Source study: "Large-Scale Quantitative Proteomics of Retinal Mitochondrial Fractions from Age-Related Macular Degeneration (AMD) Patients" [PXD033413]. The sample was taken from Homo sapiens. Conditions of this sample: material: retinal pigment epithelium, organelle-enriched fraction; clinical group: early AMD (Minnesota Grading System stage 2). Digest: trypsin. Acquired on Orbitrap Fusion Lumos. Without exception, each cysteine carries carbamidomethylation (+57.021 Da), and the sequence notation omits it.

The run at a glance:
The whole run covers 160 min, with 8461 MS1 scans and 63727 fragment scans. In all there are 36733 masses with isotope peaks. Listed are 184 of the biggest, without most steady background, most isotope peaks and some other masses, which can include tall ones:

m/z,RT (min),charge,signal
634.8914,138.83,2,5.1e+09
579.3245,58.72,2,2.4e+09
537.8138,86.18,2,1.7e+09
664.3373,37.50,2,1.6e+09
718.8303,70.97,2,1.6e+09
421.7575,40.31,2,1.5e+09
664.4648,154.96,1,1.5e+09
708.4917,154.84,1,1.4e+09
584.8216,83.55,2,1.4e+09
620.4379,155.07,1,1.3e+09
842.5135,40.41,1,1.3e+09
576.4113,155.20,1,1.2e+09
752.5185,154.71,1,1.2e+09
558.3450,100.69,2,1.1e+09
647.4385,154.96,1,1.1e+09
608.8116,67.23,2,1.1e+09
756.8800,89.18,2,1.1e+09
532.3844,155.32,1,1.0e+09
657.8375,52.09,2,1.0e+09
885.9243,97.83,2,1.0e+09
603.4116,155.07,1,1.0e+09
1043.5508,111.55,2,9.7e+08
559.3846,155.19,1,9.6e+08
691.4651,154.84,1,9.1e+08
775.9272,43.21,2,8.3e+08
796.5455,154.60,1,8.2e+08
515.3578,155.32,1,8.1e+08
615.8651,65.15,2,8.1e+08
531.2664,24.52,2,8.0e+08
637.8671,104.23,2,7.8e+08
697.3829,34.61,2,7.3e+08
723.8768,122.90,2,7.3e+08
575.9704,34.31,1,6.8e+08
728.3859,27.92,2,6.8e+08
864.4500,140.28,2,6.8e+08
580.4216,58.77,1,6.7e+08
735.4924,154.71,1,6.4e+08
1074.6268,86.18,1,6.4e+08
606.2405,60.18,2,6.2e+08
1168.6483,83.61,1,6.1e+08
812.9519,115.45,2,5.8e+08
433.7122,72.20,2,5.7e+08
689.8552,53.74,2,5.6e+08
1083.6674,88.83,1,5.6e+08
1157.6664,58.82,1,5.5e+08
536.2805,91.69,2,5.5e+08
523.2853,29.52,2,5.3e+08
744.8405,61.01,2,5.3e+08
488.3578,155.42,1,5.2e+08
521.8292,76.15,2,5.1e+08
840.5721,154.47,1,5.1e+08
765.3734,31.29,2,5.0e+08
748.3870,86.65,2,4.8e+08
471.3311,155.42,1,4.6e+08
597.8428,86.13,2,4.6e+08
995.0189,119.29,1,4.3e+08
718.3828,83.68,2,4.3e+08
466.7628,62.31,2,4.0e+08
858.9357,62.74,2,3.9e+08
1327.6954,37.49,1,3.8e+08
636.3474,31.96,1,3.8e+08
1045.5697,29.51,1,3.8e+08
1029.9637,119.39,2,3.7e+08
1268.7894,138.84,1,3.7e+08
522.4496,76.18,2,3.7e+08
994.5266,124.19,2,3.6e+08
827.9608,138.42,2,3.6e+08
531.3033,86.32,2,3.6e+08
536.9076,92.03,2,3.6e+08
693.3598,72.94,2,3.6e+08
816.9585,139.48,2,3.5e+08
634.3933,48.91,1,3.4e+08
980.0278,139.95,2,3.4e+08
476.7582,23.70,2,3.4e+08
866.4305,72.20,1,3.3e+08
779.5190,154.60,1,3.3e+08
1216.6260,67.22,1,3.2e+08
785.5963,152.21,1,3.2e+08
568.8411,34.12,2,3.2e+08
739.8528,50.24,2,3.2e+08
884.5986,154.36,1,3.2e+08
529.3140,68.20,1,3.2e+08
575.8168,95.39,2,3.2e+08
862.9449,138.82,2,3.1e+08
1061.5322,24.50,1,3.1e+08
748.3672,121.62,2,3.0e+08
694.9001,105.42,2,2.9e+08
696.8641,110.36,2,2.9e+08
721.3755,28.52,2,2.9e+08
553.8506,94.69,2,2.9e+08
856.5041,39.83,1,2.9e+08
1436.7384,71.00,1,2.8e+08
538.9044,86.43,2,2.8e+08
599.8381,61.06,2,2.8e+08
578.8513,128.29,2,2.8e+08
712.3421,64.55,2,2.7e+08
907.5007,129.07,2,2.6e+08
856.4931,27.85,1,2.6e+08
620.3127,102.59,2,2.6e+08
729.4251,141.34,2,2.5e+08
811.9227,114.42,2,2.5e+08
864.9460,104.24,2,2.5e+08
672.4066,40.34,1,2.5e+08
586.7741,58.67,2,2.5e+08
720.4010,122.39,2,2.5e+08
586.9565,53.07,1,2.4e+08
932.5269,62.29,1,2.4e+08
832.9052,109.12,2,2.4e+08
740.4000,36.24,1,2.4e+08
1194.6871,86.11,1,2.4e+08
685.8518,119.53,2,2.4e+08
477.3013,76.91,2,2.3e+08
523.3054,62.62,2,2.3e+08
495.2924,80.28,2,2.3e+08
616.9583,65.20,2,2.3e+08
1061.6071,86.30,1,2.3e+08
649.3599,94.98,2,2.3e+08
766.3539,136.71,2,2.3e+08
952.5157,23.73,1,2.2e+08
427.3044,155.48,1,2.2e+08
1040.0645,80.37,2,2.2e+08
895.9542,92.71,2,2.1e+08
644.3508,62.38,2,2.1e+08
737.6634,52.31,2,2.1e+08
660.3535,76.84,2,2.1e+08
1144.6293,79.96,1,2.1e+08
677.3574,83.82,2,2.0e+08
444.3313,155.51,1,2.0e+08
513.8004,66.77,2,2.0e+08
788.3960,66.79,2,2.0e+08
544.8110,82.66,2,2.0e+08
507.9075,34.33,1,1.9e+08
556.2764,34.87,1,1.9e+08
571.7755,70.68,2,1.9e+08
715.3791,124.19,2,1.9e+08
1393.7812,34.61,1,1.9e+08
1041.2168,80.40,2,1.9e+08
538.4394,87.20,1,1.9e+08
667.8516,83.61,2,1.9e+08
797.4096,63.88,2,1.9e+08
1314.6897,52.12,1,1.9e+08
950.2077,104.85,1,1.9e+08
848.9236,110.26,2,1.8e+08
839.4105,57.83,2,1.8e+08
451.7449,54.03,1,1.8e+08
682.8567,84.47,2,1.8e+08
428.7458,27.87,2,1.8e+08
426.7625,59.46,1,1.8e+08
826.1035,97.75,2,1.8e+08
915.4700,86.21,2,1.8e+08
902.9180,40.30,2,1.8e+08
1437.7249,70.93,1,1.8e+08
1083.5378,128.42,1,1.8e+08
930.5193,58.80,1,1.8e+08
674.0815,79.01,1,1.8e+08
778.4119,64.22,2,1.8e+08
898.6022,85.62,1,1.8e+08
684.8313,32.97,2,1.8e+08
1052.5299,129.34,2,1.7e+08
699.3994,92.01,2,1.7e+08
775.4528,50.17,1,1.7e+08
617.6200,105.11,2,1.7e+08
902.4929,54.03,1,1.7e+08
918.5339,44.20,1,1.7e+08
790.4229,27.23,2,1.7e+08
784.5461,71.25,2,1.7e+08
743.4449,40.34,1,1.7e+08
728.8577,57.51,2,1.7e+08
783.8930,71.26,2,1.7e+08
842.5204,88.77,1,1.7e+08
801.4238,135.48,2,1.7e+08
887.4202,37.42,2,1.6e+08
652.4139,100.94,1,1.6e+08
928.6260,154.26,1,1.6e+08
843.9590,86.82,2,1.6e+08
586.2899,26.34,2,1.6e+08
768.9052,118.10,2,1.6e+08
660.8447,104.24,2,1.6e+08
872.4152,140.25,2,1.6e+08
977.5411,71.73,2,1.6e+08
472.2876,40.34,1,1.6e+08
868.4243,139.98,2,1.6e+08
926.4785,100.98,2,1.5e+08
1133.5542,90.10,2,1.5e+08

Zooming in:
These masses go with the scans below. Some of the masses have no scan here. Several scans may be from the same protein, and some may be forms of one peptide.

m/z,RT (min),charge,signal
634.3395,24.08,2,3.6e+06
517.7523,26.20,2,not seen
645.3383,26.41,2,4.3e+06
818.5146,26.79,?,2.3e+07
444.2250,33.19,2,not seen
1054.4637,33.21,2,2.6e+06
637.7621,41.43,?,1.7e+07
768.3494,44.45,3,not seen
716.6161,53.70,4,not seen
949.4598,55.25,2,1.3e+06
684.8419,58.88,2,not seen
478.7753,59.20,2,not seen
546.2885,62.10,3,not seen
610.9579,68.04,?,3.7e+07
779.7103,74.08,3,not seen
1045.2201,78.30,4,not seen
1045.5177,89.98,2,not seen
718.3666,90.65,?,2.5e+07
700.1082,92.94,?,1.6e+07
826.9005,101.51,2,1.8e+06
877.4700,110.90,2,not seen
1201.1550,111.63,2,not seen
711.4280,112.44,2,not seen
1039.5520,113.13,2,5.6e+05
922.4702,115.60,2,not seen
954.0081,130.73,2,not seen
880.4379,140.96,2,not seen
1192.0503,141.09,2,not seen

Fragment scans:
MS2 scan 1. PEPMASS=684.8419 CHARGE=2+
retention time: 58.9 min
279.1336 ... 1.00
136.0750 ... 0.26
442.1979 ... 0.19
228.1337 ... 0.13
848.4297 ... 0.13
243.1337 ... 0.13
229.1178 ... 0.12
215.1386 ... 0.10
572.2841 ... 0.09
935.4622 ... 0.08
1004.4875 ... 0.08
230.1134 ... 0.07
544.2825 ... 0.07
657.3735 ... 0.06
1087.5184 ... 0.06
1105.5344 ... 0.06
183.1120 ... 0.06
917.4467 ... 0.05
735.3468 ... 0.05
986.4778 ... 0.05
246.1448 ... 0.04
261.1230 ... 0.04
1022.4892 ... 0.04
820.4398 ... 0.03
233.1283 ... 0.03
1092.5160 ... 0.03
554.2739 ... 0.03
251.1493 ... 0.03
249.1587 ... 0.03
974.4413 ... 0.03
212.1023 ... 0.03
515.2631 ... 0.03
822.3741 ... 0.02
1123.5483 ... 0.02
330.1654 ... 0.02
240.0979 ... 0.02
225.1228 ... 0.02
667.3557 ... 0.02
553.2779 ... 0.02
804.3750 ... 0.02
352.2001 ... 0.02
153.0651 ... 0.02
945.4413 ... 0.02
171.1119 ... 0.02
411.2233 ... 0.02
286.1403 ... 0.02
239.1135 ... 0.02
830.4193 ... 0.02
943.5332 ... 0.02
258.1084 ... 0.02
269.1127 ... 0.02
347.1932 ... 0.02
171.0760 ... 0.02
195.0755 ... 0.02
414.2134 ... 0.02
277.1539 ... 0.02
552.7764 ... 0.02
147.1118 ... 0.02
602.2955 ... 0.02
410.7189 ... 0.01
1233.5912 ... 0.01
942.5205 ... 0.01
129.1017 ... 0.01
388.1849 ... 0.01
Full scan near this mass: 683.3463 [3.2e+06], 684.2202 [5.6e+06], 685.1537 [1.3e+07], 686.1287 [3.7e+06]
Peaks accounted for: 136.08 is imm Y, 171.11 is b2, 228.13 is y2-18, 229.12 is y2-17, 246.14 is y2, 330.17 is y3-17, 347.19 is y3, 352.20 is internal-THL, 414.21 is internal-HLY, 515.26 is internal-YTHL, 554.27 is b5-18, 572.28 is b5, 667.36 is b6-18, 820.44 is a7, 830.42 is b7-18, 848.43 is b7, 917.45 is b8-18, 935.46 is b8, 1004.49 is b9-18, 1022.49 is b9, 1105.53 is b10-18, 1123.55 is b10, 1233.59 is b11-18
Suggested sequence: LGYTHLYSSTQV, 99%
From: Dolichyl-diphosphooligosaccharide--protein glycosyltransferase 48 kDa subunit (DDOST, P39656)

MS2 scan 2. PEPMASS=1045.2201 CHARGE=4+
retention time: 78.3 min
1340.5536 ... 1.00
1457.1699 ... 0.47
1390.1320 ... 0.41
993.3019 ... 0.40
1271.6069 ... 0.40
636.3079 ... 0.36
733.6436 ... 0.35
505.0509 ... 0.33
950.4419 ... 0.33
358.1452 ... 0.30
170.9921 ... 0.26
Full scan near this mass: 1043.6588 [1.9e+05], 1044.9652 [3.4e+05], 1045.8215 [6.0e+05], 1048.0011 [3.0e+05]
Peaks accounted for: 636.31 is b11(2+), 1271.61 is b11, 1340.55 is y13
Suggested sequence: IPNKPEFEDSNPSPLPPDMAPGQSYQPQSESASSSSMDK selected as M+1, 60%; alternatively something else, 40%
From: Tyrosine-protein phosphatase non-receptor type 13 (PTPN13, Q12923), if the peptide is right

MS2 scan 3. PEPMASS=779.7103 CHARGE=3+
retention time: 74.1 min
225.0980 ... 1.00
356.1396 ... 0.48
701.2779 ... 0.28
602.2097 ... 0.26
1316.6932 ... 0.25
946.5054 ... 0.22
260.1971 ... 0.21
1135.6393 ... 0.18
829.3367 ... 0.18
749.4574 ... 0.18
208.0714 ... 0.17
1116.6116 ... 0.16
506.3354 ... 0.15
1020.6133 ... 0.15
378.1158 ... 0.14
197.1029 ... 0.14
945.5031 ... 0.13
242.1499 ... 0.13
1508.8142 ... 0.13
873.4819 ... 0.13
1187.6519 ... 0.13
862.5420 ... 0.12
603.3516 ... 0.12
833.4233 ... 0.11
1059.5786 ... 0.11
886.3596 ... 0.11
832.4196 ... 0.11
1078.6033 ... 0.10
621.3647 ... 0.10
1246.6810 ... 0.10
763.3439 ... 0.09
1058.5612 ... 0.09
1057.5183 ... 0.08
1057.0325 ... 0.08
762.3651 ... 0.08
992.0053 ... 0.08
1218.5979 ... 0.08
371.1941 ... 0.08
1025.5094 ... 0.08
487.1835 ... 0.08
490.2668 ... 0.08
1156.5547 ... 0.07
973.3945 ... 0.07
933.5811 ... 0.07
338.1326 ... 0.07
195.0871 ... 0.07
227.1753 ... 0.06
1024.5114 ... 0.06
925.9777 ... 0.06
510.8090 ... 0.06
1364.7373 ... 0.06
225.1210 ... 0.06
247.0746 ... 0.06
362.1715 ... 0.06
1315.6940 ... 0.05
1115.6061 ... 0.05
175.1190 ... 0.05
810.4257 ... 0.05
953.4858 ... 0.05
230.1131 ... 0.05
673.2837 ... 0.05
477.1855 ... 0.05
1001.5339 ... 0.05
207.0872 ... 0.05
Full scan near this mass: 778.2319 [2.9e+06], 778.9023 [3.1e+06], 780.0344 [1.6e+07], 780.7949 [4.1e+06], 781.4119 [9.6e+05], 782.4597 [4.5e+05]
Peaks accounted for: 197.10 is a2, 207.09 is b2-18, 225.10 is b2, 230.11 is internal-TQ, 247.07 is internal-MD, 260.20 is y2, 338.13 is b3-18, 356.14 is b3, 362.17 is internal-DFV, 378.12 is internal-MMD, 477.19 is internal-MMDV, 487.18 is b4, 490.27 is internal-KDFV, 506.34 is y4, 510.81 is y9(2+), 602.21 is b5, 603.35 is y5-18, 621.36 is y5, 673.28 is a6, 701.28 is b6, 749.46 is y6, 810.43 is y15-17(2+), 829.34 is b7, 862.54 is y7, 886.36 is b8, 925.98 is y17(2+), 933.58 is y8, 973.39 is b9, 1020.61 is y9, 1057.03 is y19(2+), 1135.64 is y10, 1246.68 is y11-17, 1364.74 is y12, 1508.81 is y14
Suggested sequence: SHMMDVQGSTQDSAIKDFVLK, 99%
From: Protein disulfide-isomerase A4 (PDIA4, P13667)
Probable second peptide in the scan: LQEAGILSAEELQR, charge 2, m/z 778.92; its peaks: 175.12 is y1, 242.15 is b2, 371.19 is b3, 832.42 is y7, 945.50 is y8, 1115.61 is y10, 1315.69 is y12

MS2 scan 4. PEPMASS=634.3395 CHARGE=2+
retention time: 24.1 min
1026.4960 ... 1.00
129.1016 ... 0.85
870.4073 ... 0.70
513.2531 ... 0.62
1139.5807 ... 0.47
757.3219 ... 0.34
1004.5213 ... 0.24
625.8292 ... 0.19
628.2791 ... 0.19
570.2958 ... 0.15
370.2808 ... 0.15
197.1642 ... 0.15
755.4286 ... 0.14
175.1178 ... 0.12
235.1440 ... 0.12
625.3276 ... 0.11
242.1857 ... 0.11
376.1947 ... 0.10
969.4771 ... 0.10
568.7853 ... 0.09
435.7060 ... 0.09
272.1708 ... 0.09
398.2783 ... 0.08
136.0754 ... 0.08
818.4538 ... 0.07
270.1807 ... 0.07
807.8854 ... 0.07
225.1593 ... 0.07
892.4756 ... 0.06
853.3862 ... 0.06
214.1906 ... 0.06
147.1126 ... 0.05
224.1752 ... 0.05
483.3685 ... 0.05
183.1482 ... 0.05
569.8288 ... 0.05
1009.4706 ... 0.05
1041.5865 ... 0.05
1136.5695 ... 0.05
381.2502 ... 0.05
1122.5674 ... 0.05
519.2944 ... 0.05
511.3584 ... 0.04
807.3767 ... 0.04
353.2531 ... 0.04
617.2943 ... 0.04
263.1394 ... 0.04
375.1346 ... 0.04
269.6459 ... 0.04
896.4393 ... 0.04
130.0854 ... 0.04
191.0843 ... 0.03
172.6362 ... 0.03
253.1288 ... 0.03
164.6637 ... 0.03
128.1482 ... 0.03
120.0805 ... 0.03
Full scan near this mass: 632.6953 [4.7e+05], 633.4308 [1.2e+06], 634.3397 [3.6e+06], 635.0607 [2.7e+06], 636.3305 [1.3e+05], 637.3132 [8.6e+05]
Peaks accounted for: 175.12 is y1, 214.19 is a2, 224.18 is b2-18, 225.16 is b2-17, 242.19 is b2, 270.18 is internal-LGV, 370.28 is a4, 376.19 is y3, 381.25 is b4-17, 398.28 is b4, 435.71 is y7(2+), 483.37 is a5, 511.36 is b5, 513.25 is y4, 570.30 is y10(2+), 625.83 is precursor-17(2+), 628.28 is y5, 755.43 is b7, 757.32 is y6, 853.39 is y7-17, 870.41 is y7, 969.48 is y8, 1009.47 is y9-17, 1026.50 is y9, 1139.58 is y10
Suggested sequence: KLGVIEDHSNR, 99%
From: Endoplasmin (HSP90B1, P14625) (or a close relative)

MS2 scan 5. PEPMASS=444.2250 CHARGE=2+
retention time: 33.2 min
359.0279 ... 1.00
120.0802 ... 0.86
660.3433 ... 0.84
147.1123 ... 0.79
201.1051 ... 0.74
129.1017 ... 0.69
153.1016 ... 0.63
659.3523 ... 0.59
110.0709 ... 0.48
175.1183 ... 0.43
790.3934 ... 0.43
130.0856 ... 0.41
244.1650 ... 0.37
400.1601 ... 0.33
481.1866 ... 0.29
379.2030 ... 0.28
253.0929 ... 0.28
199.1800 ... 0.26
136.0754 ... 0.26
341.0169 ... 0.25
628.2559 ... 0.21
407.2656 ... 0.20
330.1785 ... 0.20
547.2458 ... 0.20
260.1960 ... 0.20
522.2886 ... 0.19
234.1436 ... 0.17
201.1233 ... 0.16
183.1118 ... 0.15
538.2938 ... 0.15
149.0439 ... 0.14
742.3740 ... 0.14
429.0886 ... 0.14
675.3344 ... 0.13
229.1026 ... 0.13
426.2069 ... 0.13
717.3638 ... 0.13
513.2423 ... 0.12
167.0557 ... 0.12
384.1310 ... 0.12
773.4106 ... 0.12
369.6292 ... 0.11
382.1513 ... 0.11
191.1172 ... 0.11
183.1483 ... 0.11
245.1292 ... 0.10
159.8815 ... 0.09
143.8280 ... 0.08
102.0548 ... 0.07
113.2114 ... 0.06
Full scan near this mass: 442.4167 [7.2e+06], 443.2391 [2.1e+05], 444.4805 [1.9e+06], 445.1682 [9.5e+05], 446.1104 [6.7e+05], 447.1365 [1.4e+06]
Peaks accounted for: 110.07 is imm H, 120.08 is imm F, 129.10 is y1-18, 130.09 is y1-17, 147.11 is y1, 201.11 is a2, 229.10 is b2, 253.09 is internal-HD, 260.20 is y2, 330.18 is y5(2+), 384.13 is internal-MHD, 400.16 is internal-HDF, 407.27 is y3, 481.19 is b4, 513.24 is internal-HDFL, 522.29 is y4, 628.26 is b5, 659.35 is y5, 790.39 is y6
Suggested sequence: PMHDFLK, 99%
From: Surfeit locus protein 4 (SURF4, O15260)

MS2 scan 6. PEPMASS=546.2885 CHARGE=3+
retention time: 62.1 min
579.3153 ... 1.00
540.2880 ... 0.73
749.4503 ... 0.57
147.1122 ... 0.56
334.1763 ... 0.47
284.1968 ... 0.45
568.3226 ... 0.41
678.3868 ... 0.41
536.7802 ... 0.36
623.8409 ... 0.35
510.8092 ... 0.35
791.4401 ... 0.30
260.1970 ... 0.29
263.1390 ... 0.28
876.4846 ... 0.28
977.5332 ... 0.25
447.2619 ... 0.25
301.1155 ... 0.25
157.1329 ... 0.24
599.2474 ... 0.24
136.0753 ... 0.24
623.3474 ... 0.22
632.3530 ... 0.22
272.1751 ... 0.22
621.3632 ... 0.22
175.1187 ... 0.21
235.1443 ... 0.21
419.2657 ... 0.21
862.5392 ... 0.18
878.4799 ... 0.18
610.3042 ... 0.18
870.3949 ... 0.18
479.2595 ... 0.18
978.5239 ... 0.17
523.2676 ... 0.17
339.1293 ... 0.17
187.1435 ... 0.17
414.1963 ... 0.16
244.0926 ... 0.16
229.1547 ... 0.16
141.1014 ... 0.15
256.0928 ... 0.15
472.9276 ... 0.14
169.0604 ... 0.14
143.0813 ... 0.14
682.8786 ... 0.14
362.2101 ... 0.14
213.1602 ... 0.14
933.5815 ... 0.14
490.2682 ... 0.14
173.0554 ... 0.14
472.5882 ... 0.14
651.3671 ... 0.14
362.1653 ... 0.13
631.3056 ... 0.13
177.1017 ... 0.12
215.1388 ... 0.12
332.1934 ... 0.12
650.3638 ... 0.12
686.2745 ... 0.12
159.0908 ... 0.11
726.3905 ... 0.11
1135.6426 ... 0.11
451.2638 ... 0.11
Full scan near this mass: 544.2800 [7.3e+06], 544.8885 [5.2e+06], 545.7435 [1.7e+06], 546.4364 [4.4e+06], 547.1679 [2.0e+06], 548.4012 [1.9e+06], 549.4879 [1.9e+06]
Compared with scan 3, the neutral mass is about 700.27 Da lighter. The peaks in common include that scan's y2, y5, y6, y7, y8, y9(2+) and y10.
Peaks accounted for: 147.11 is y1, 169.06 is b2-17, 256.09 is b3-17, 260.20 is y2, 490.27 is internal-KDFV, 510.81 is y9(2+), 540.29 is precursor-18(3+), 568.32 is y10(2+), 599.25 is b6-18, 621.36 is y5, 623.35 is y11-18(2+), 623.84 is y11-17(2+), 632.35 is y11(2+), 682.88 is y12(2+), 686.27 is b7-18, 726.39 is y13(2+), 749.45 is y6, 862.54 is y7, 870.39 is b9-18, 933.58 is y8, 1135.64 is y10
Suggested sequence: QGSTQDSAIKDFVLK, 99%
From: Protein disulfide-isomerase A4 (PDIA4, P13667)

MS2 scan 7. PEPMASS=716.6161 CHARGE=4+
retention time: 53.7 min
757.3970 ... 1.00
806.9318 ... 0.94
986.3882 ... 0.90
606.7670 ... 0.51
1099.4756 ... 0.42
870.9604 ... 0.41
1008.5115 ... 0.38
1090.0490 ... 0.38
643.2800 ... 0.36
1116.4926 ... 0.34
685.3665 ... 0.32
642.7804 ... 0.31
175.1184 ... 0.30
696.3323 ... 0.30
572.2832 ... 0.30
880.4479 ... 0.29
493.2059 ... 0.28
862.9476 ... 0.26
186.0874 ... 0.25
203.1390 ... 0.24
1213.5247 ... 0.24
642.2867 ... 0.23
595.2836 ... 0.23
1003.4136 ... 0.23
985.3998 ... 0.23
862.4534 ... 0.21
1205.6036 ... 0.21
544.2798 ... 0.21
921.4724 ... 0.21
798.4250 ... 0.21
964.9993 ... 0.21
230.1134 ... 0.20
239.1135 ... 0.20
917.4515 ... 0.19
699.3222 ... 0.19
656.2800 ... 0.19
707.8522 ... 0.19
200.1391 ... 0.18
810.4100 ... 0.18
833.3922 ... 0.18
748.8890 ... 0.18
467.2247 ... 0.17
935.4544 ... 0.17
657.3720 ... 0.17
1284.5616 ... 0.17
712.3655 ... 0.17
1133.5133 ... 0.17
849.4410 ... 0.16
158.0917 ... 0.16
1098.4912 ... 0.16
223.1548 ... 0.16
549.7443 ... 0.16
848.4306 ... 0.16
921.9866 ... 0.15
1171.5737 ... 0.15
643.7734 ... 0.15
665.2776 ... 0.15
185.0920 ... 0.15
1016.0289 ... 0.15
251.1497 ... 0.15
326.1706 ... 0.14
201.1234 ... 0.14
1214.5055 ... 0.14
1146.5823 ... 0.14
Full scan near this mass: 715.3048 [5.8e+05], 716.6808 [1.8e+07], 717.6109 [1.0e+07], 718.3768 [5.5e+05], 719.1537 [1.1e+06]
Compared with scan 1, this peptide measures about 1494.77 Da heavier. Recurring here: scan 1's b5, b7 and b8.
Peaks accounted for: 158.09 is y1-17, 175.12 is y1, 223.15 is internal-HL-28, 230.11 is internal-TQ, 239.11 is internal-TH, 251.15 is internal-HL, 467.22 is y3, 572.28 is b5, 595.28 is y4, 657.37 is a6, 685.37 is b6, 696.33 is y5, 712.37 is precursor-17(4+), 748.89 is y12-17(2+), 757.40 is y12(2+), 798.43 is y13-17(2+), 806.93 is y13(2+), 810.41 is y20(3+), 833.39 is y6, 848.43 is b7, 849.44 is b7 13C, 862.45 is y14-17(2+), 862.95 is y14-17(2+) 13C, 870.96 is y14(2+), 917.45 is y23(3+), 921.47 is y15(2+), 935.45 is b8, 965.00 is y16(2+), 1008.51 is y17(2+), 1016.03 is b18(2+), 1090.05 is y18(2+), 1146.58 is y19(2+), 1171.57 is y9
Suggested sequence: LGYTHLYSSTQVSVRPLQHTQYER, 99%
From: Dolichyl-diphosphooligosaccharide--protein glycosyltransferase 48 kDa subunit (DDOST, P39656)

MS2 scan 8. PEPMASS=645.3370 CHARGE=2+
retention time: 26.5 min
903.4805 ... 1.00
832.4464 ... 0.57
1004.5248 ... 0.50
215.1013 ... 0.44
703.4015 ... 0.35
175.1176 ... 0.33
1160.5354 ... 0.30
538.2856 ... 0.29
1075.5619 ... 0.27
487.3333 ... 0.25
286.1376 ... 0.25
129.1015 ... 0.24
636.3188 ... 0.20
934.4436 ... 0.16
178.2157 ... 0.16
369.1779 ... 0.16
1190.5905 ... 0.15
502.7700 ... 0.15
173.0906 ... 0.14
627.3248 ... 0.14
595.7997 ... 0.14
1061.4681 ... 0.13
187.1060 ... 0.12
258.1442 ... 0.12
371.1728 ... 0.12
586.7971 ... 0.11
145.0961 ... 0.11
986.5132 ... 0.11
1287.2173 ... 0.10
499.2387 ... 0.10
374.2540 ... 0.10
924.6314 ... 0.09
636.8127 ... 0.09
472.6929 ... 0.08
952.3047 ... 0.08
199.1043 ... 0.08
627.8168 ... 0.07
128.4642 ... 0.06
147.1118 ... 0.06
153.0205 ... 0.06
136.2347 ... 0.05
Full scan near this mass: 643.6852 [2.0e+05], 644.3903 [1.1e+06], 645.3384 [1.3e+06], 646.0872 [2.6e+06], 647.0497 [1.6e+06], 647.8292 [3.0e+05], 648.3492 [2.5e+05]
Peaks accounted for: 145.10 is internal-AT-28, 173.09 is internal-AT, 175.12 is y1, 187.11 is a2, 215.10 is b2, 258.14 is a3, 286.14 is b3, 369.18 is b4-18, 487.33 is y4, 502.77 is y9(2+), 538.29 is y10(2+), 586.80 is y11-18(2+), 595.80 is y11(2+), 636.81 is precursor-17(2+), 703.40 is y6, 832.45 is y7, 903.48 is y8, 986.51 is y9-18, 1004.52 is y9, 1075.56 is y10, 1190.59 is y11
Suggested sequence: VDATAETDLAKR, 99%
From: Protein disulfide-isomerase A4 (PDIA4, P13667)

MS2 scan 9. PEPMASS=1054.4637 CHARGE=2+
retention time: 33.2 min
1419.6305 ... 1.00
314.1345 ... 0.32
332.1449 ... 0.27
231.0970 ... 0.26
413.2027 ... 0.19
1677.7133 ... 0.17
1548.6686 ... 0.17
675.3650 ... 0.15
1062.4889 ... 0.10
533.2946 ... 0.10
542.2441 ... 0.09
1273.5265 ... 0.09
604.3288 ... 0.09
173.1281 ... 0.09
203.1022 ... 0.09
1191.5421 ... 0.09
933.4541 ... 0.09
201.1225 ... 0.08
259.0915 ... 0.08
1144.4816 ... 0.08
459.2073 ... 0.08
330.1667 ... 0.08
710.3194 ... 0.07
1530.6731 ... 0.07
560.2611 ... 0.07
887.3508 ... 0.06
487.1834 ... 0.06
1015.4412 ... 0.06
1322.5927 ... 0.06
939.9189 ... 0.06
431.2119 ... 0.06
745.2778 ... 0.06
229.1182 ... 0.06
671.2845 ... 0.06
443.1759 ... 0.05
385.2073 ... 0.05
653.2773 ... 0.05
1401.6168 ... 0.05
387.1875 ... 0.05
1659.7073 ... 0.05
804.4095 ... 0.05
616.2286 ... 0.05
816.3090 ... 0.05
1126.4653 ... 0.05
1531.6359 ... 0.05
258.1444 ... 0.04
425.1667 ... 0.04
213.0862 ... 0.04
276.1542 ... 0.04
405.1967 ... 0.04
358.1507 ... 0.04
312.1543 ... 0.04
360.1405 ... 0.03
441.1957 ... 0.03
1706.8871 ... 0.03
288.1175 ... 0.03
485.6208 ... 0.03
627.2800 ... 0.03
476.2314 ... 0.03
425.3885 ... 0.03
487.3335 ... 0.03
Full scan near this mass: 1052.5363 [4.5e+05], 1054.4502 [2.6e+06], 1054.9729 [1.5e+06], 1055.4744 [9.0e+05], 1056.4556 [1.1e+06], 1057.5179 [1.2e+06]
Peaks accounted for: 173.13 is internal-TV-28, 201.12 is internal-TV, 203.10 is a2, 213.09 is b2-18, 229.12 is internal-VE, 231.10 is b2, 258.14 is y2-18, 259.09 is internal-EE, 276.15 is y2, 312.15 is internal-ETV-18, 314.13 is b3-18, 330.17 is internal-ETV, 332.14 is b3, 387.19 is y3-18, 405.20 is y3, 413.20 is b4-18, 431.21 is b4, 459.21 is internal-ETVE, 487.18 is internal-EEPM, 533.29 is y4, 542.24 is b5-18, 560.26 is b5, 604.33 is y5, 616.23 is internal-PMEEE, 653.28 is y11-17(2+), 671.28 is b6-18, 675.37 is y6, 710.32 is y12(2+), 804.41 is y7, 933.45 is y8, 1062.49 is y9, 1191.54 is y10, 1322.59 is y11, 1401.62 is y12-18, 1419.63 is y12, 1530.67 is y13-18, 1531.64 is y13-17, 1548.67 is y13, 1659.71 is y14-18, 1677.71 is y14
Suggested sequence: TETVEEPMEEEEAAKEEK, 99%
From: Endoplasmin (HSP90B1, P14625)

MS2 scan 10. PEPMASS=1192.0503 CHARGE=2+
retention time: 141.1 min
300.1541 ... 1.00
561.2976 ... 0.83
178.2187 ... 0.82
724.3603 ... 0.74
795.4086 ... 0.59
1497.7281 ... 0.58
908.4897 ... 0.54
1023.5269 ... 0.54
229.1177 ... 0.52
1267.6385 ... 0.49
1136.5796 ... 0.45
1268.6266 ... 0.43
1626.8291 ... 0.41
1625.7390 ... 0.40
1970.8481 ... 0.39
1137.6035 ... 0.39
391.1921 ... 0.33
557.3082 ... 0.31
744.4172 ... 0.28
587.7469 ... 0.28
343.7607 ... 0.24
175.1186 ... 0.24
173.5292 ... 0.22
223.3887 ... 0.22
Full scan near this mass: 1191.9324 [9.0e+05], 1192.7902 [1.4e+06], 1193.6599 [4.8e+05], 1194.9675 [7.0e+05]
Peaks accounted for: 175.12 is y1, 229.12 is b2, 300.15 is b3, 391.19 is y3, 561.30 is y5, 724.36 is y6, 795.41 is y7, 908.49 is y8, 1136.58 is y10, 1267.64 is y11, 1625.74 is y14, 1970.85 is y17
Suggested sequence: LDAITDEENDMLDLAYGLTDR, 99%
From: Adrenodoxin, mitochondrial (FDX1, P10109)

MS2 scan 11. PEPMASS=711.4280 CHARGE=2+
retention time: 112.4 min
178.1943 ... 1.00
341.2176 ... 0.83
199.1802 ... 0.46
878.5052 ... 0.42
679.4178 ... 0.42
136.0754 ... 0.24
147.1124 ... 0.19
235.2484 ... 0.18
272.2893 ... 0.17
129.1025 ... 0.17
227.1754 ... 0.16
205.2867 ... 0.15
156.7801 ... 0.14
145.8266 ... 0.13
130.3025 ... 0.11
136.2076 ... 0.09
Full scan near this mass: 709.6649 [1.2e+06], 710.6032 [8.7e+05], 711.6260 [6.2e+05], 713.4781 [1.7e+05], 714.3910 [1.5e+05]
Peaks accounted for: 129.10 is y1-18, 147.11 is y1, 199.18 is a2, 227.18 is b2, 341.22 is y3, 679.42 is y6, 878.51 is y8
Suggested sequence: LLFGIAQPQLPPK, 90%
From: GPI-anchor transamidase component PIGS (PIGS, Q96S52)

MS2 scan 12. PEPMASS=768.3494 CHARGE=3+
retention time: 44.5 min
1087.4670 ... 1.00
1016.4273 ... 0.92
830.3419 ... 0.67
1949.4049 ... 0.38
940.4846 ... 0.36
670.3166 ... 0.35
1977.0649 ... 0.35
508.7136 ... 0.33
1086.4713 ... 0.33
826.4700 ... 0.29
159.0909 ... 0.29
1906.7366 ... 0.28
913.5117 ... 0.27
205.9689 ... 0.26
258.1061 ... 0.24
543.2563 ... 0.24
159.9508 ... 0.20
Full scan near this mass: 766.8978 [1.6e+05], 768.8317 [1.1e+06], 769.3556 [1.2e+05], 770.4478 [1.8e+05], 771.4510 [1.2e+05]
Peaks accounted for: 159.09 is imm W, 258.11 is b2, 508.71 is y7(2+), 543.26 is b10-18(2+), 670.32 is y5, 830.34 is y6, 1016.43 is y7, 1086.47 is b10-17, 1087.47 is y8
Suggested sequence: QEAEKYPGAELAWCQEEHK, 90%
From: 2-oxoglutarate dehydrogenase-like, mitochondrial (OGDHL, Q9ULD0)

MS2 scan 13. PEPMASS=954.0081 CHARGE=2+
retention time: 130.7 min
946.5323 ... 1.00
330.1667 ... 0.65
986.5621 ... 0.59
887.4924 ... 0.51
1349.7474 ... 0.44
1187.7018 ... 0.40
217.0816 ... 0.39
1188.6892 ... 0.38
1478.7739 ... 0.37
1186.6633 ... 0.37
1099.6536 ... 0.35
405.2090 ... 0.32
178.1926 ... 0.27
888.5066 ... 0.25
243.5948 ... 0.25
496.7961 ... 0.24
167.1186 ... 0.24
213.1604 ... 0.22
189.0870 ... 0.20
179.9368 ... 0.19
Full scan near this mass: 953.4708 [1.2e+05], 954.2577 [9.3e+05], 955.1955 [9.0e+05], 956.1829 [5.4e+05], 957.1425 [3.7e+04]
Peaks accounted for: 189.09 is a2, 213.16 is internal-LV, 217.08 is b2, 330.17 is b3, 405.21 is y4, 887.49 is y8, 986.56 is y9, 1099.65 is y10, 1186.66 is y11, 1349.75 is y12, 1478.77 is y13
Suggested sequence: TDLVEYSIVIQQLSNGK, 99%
From: Dolichyl-diphosphooligosaccharide--protein glycosyltransferase 48 kDa subunit (DDOST, P39656)

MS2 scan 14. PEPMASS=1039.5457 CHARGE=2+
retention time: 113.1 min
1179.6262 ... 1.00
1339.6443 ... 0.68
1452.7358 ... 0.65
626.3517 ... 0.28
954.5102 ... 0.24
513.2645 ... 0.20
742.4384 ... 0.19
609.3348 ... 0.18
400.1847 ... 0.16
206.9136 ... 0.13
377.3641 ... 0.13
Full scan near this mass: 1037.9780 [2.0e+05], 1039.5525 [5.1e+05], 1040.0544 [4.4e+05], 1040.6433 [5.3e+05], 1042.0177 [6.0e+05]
Peaks accounted for: 400.18 is internal-ADNV, 609.33 is b6-17, 626.35 is b6, 742.44 is y6, 954.51 is y8, 1179.63 is y11, 1339.64 is y12, 1452.74 is y13
Suggested sequence: LLADNVICPGAPDFLAHVR, 90%
From: Catechol O-methyltransferase (COMT, P21964)

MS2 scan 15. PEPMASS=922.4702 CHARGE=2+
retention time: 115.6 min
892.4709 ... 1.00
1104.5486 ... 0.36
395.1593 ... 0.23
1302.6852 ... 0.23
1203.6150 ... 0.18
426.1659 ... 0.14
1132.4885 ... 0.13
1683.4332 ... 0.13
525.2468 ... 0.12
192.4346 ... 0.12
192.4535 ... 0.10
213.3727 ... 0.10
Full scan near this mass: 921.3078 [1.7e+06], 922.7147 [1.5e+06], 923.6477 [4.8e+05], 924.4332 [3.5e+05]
Peaks accounted for: 426.17 is b5-17, 892.47 is y8, 1104.55 is y10, 1203.62 is y11, 1302.69 is y12
Suggested sequence: QGEAGVVVPDPGYLMGVR, 60%; alternatively something else, 40%
From: Ornithine aminotransferase, mitochondrial (OAT, P04181), if the peptide is right

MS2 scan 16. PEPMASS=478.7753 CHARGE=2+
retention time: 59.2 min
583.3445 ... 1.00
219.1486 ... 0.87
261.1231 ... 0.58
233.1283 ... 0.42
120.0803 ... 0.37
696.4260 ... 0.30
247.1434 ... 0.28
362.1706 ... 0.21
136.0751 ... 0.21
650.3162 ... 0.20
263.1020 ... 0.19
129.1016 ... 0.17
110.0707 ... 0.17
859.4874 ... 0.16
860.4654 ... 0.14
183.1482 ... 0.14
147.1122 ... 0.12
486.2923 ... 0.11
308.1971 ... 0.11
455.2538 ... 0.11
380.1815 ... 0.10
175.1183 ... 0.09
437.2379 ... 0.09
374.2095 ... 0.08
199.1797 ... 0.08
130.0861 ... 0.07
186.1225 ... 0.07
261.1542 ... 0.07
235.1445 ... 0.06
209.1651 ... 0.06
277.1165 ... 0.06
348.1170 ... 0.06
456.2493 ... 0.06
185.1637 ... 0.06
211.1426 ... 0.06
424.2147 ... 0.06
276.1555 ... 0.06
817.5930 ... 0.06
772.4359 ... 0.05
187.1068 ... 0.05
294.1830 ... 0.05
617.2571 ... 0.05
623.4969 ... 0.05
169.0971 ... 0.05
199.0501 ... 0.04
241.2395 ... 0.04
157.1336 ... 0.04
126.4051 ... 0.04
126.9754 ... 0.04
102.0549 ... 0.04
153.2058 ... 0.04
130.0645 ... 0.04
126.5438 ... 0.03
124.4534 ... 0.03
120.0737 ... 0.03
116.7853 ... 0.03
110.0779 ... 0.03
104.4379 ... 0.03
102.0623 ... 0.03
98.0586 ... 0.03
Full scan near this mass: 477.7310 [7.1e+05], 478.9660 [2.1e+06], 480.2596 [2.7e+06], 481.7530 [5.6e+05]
Peaks accounted for: 102.05 is imm E, 129.10 is y1-18, 130.09 is y1-17, 136.08 is imm Y, 147.11 is y1, 233.13 is a2, 261.12 is b2, 276.16 is y2, 308.20 is internal-LPP, 374.21 is b3, 437.24 is internal-PPLE, 486.29 is y4, 583.34 is y5, 696.43 is y6, 859.49 is y7
Suggested sequence: PYLPPLEK, 99%
From: U1 small nuclear ribonucleoprotein 70 kDa (SNRNP70, P08621)

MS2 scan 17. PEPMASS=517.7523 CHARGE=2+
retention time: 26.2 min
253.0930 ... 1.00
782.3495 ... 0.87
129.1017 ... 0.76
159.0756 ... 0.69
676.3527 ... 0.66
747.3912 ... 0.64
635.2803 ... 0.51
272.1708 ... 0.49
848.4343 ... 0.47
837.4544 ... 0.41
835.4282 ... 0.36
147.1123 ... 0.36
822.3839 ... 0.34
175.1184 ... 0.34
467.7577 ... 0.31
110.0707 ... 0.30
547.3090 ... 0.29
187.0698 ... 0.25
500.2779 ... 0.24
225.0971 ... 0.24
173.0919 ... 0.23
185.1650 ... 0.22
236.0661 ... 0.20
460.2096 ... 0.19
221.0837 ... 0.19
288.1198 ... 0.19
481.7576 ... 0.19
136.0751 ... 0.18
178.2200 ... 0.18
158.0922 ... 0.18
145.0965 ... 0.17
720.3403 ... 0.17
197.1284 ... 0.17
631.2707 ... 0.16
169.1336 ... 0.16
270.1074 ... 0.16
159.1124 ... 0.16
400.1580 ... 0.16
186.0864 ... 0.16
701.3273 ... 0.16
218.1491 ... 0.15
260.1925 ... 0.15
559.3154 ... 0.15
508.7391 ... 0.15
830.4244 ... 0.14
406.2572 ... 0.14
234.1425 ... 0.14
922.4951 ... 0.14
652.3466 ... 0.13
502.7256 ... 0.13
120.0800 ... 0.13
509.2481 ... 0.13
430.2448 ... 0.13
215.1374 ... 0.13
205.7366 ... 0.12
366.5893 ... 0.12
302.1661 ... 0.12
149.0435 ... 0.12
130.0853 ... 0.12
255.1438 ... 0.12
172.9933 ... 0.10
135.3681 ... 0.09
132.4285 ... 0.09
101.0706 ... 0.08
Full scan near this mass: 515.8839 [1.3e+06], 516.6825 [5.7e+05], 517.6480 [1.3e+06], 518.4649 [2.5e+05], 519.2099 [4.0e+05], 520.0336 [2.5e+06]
Peaks accounted for: 129.10 is y1-18, 130.09 is y1-17, 147.11 is y1, 159.08 is a2, 187.07 is b2, 218.15 is y2, 270.11 is b3-18, 288.12 is b3, 508.74 is precursor-18(2+), 509.25 is precursor-17(2+), 547.31 is y5, 676.35 is y6, 747.39 is y7, 830.42 is y8-18, 848.43 is y8
Suggested sequence: DATAETDLAK, 99%
From: Protein disulfide-isomerase A4 (PDIA4, P13667)

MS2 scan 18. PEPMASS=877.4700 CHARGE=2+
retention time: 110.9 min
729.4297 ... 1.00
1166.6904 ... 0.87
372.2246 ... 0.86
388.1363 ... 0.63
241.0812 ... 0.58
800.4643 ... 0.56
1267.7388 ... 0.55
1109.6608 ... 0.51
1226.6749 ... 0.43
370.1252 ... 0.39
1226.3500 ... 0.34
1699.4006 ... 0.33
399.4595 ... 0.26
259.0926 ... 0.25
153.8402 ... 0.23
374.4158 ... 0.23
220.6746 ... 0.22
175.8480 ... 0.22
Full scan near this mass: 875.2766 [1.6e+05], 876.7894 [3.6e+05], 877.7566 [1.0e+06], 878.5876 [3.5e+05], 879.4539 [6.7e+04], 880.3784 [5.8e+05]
Peaks accounted for: 241.08 is b2-18, 259.09 is b2, 370.13 is b3-18, 372.22 is y3, 388.14 is b3, 729.43 is y6, 800.46 is y7, 1109.66 is y10, 1166.69 is y11, 1267.74 is y12
Suggested sequence: EEEVTGPVIAPLFPQK, 99%
From: U5 small nuclear ribonucleoprotein 200 kDa helicase (SNRNP200, O75643)

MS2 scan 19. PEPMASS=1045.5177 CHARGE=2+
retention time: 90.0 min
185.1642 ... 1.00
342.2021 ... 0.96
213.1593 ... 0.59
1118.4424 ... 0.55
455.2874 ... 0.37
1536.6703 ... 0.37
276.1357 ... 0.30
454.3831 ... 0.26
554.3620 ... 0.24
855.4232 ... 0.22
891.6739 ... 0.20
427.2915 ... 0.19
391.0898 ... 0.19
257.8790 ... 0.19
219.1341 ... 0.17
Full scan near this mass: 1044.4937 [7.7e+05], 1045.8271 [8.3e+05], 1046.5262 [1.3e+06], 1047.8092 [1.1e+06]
Peaks accounted for: 185.16 is a2, 213.16 is b2, 219.13 is y2, 342.20 is b3, 427.29 is a4, 455.29 is b4, 554.36 is b5, 1536.67 is y14
Suggested sequence: VIEIVTDCKPNGETDISSI, 90%
From: Alpha-catulin (CTNNAL1, Q9UBT7)

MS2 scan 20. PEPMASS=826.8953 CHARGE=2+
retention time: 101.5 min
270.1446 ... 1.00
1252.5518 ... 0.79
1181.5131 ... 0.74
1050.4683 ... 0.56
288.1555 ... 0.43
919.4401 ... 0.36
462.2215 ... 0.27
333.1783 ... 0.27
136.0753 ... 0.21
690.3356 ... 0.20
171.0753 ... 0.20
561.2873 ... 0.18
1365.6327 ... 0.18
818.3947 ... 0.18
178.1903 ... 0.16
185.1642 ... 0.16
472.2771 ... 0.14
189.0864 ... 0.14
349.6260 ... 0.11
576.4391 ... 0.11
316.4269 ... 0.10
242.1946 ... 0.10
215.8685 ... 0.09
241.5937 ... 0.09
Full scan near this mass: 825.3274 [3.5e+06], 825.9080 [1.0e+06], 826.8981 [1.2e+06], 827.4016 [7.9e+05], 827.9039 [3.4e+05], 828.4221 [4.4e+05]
Peaks accounted for: 171.08 is b2-18, 189.09 is b2, 270.14 is b3-18, 288.16 is b3, 333.18 is y3, 462.22 is y4, 472.28 is b5, 561.29 is y5, 690.34 is y6, 818.39 is y7, 919.44 is y8, 1050.47 is y9, 1181.51 is y10, 1252.55 is y11, 1365.63 is y12
Suggested sequence: STVIAMMTQEVEGEK, 99%
From: Tyrosine-protein phosphatase non-receptor type 13 (PTPN13, Q12923)

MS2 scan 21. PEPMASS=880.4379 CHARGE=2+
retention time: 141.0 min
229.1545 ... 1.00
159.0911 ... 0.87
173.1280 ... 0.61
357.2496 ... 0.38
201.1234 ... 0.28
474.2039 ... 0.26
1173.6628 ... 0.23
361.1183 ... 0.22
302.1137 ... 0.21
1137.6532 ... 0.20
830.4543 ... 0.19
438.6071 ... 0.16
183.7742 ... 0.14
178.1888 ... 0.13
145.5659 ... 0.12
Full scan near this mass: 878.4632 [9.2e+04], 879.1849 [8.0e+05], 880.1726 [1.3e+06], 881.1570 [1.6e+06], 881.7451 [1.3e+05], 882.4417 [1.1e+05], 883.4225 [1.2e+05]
Peaks accounted for: 159.09 is imm W, 173.13 is a2, 201.12 is b2, 229.15 is y2, 302.11 is internal-WD, 357.25 is y3, 361.12 is internal-MND, 474.20 is internal-LMND, 830.45 is y7
Suggested sequence: TVWDWELMNDIKPI, 90%
From: Endoplasmin (HSP90B1, P14625)

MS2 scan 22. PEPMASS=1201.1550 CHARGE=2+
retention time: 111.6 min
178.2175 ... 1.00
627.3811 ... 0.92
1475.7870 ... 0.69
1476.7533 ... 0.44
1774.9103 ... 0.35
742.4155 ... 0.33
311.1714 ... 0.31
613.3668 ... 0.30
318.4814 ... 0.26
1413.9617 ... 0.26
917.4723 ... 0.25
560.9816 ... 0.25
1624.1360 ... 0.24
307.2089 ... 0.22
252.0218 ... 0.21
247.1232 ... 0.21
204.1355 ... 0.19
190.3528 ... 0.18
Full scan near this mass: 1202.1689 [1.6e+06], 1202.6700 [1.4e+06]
Peaks accounted for: 204.14 is y2, 311.17 is b3-18, 627.38 is y6, 742.42 is y7, 1475.79 is y14, 1774.91 is b17
Suggested sequence: NITLSLVANPSHLEAVDPVVQGK, 60%; alternatively something else, 40%
From: 2-oxoglutarate dehydrogenase-like, mitochondrial (OGDHL, Q9ULD0), if the peptide is right

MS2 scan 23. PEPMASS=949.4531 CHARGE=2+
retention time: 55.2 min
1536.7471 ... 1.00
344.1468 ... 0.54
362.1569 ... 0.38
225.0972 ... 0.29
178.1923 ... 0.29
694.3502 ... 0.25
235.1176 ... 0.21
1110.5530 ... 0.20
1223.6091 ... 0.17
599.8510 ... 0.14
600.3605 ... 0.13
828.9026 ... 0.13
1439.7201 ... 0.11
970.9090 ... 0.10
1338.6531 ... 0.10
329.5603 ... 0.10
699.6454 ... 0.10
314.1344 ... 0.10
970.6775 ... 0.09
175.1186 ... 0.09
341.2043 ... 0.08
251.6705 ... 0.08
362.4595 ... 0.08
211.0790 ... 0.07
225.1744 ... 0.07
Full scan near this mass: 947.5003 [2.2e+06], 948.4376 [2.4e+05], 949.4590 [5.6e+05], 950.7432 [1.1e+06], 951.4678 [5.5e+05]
Peaks accounted for: 175.12 is y1, 225.10 is b2, 235.12 is internal-HP, 314.13 is internal-PTD, 344.15 is b3-18, 362.16 is b3, 694.35 is y5, 828.90 is y14-17(2+), 1110.55 is y9, 1223.61 is y10, 1338.65 is y11, 1439.72 is y12, 1536.75 is y13
Suggested sequence: SHHPTDITSLDQYVER, 99%
From: Endoplasmin (HSP90B1, P14625)

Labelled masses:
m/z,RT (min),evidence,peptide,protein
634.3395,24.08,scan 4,KLGVIEDHSNR,HSP90B1 (or a close relative)
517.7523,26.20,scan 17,DATAETDLAK,PDIA4
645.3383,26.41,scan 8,VDATAETDLAKR,PDIA4
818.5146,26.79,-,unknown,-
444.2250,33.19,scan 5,PMHDFLK,SURF4
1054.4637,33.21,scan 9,TETVEEPMEEEEAAKEEK,HSP90B1
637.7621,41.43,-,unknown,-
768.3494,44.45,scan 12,QEAEKYPGAELAWCQEEHK,OGDHL
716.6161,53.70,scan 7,LGYTHLYSSTQVSVRPLQHTQYER,DDOST
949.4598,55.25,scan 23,SHHPTDITSLDQYVER,HSP90B1
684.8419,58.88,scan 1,LGYTHLYSSTQV,DDOST
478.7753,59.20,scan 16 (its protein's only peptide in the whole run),PYLPPLEK,SNRNP70 (rests on one peptide)
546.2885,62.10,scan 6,QGSTQDSAIKDFVLK,PDIA4
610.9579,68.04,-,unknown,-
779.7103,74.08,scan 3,SHMMDVQGSTQDSAIKDFVLK,PDIA4
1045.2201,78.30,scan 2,IPNKPEFEDSNPSPLPPDMAPGQSYQPQSESASSSSMDK selected as M+1 (uncertain),"PTPN13, if the peptide is right"
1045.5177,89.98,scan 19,VIEIVTDCKPNGETDISSI,CTNNAL1
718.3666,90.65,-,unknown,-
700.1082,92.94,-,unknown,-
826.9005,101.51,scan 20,STVIAMMTQEVEGEK,PTPN13
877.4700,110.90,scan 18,EEEVTGPVIAPLFPQK,SNRNP200
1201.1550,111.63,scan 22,NITLSLVANPSHLEAVDPVVQGK (uncertain),"OGDHL, if the peptide is right"
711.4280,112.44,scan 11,LLFGIAQPQLPPK,PIGS
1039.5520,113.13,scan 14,LLADNVICPGAPDFLAHVR,COMT
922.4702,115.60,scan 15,QGEAGVVVPDPGYLMGVR (uncertain),"OAT, if the peptide is right"
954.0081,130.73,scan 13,TDLVEYSIVIQQLSNGK,DDOST
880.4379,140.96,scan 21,TVWDWELMNDIKPI,HSP90B1
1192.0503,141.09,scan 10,LDAITDEENDMLDLAYGLTDR,FDX1

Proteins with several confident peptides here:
- Scans 1, 7 and 13: 3 peptides of Dolichyl-diphosphooligosaccharide--protein glycosyltransferase 48 kDa subunit (DDOST, P39656). These scans cover residues 328-344 and 397-420 of its 456 residues.
- Scans 3, 6, 8 and 17: 4 peptides of Protein disulfide-isomerase A4 (PDIA4, P13667). These scans cover residues 235-246 and 371-391 of its 645 residues.
- Scans 4, 9, 21 and 23: 4 peptides of Endoplasmin (HSP90B1, P14625). These scans cover residues 286-303, 329-342, 493-503 and 515-530 of its 803 residues. 1 of the peptides could also come from a close relative.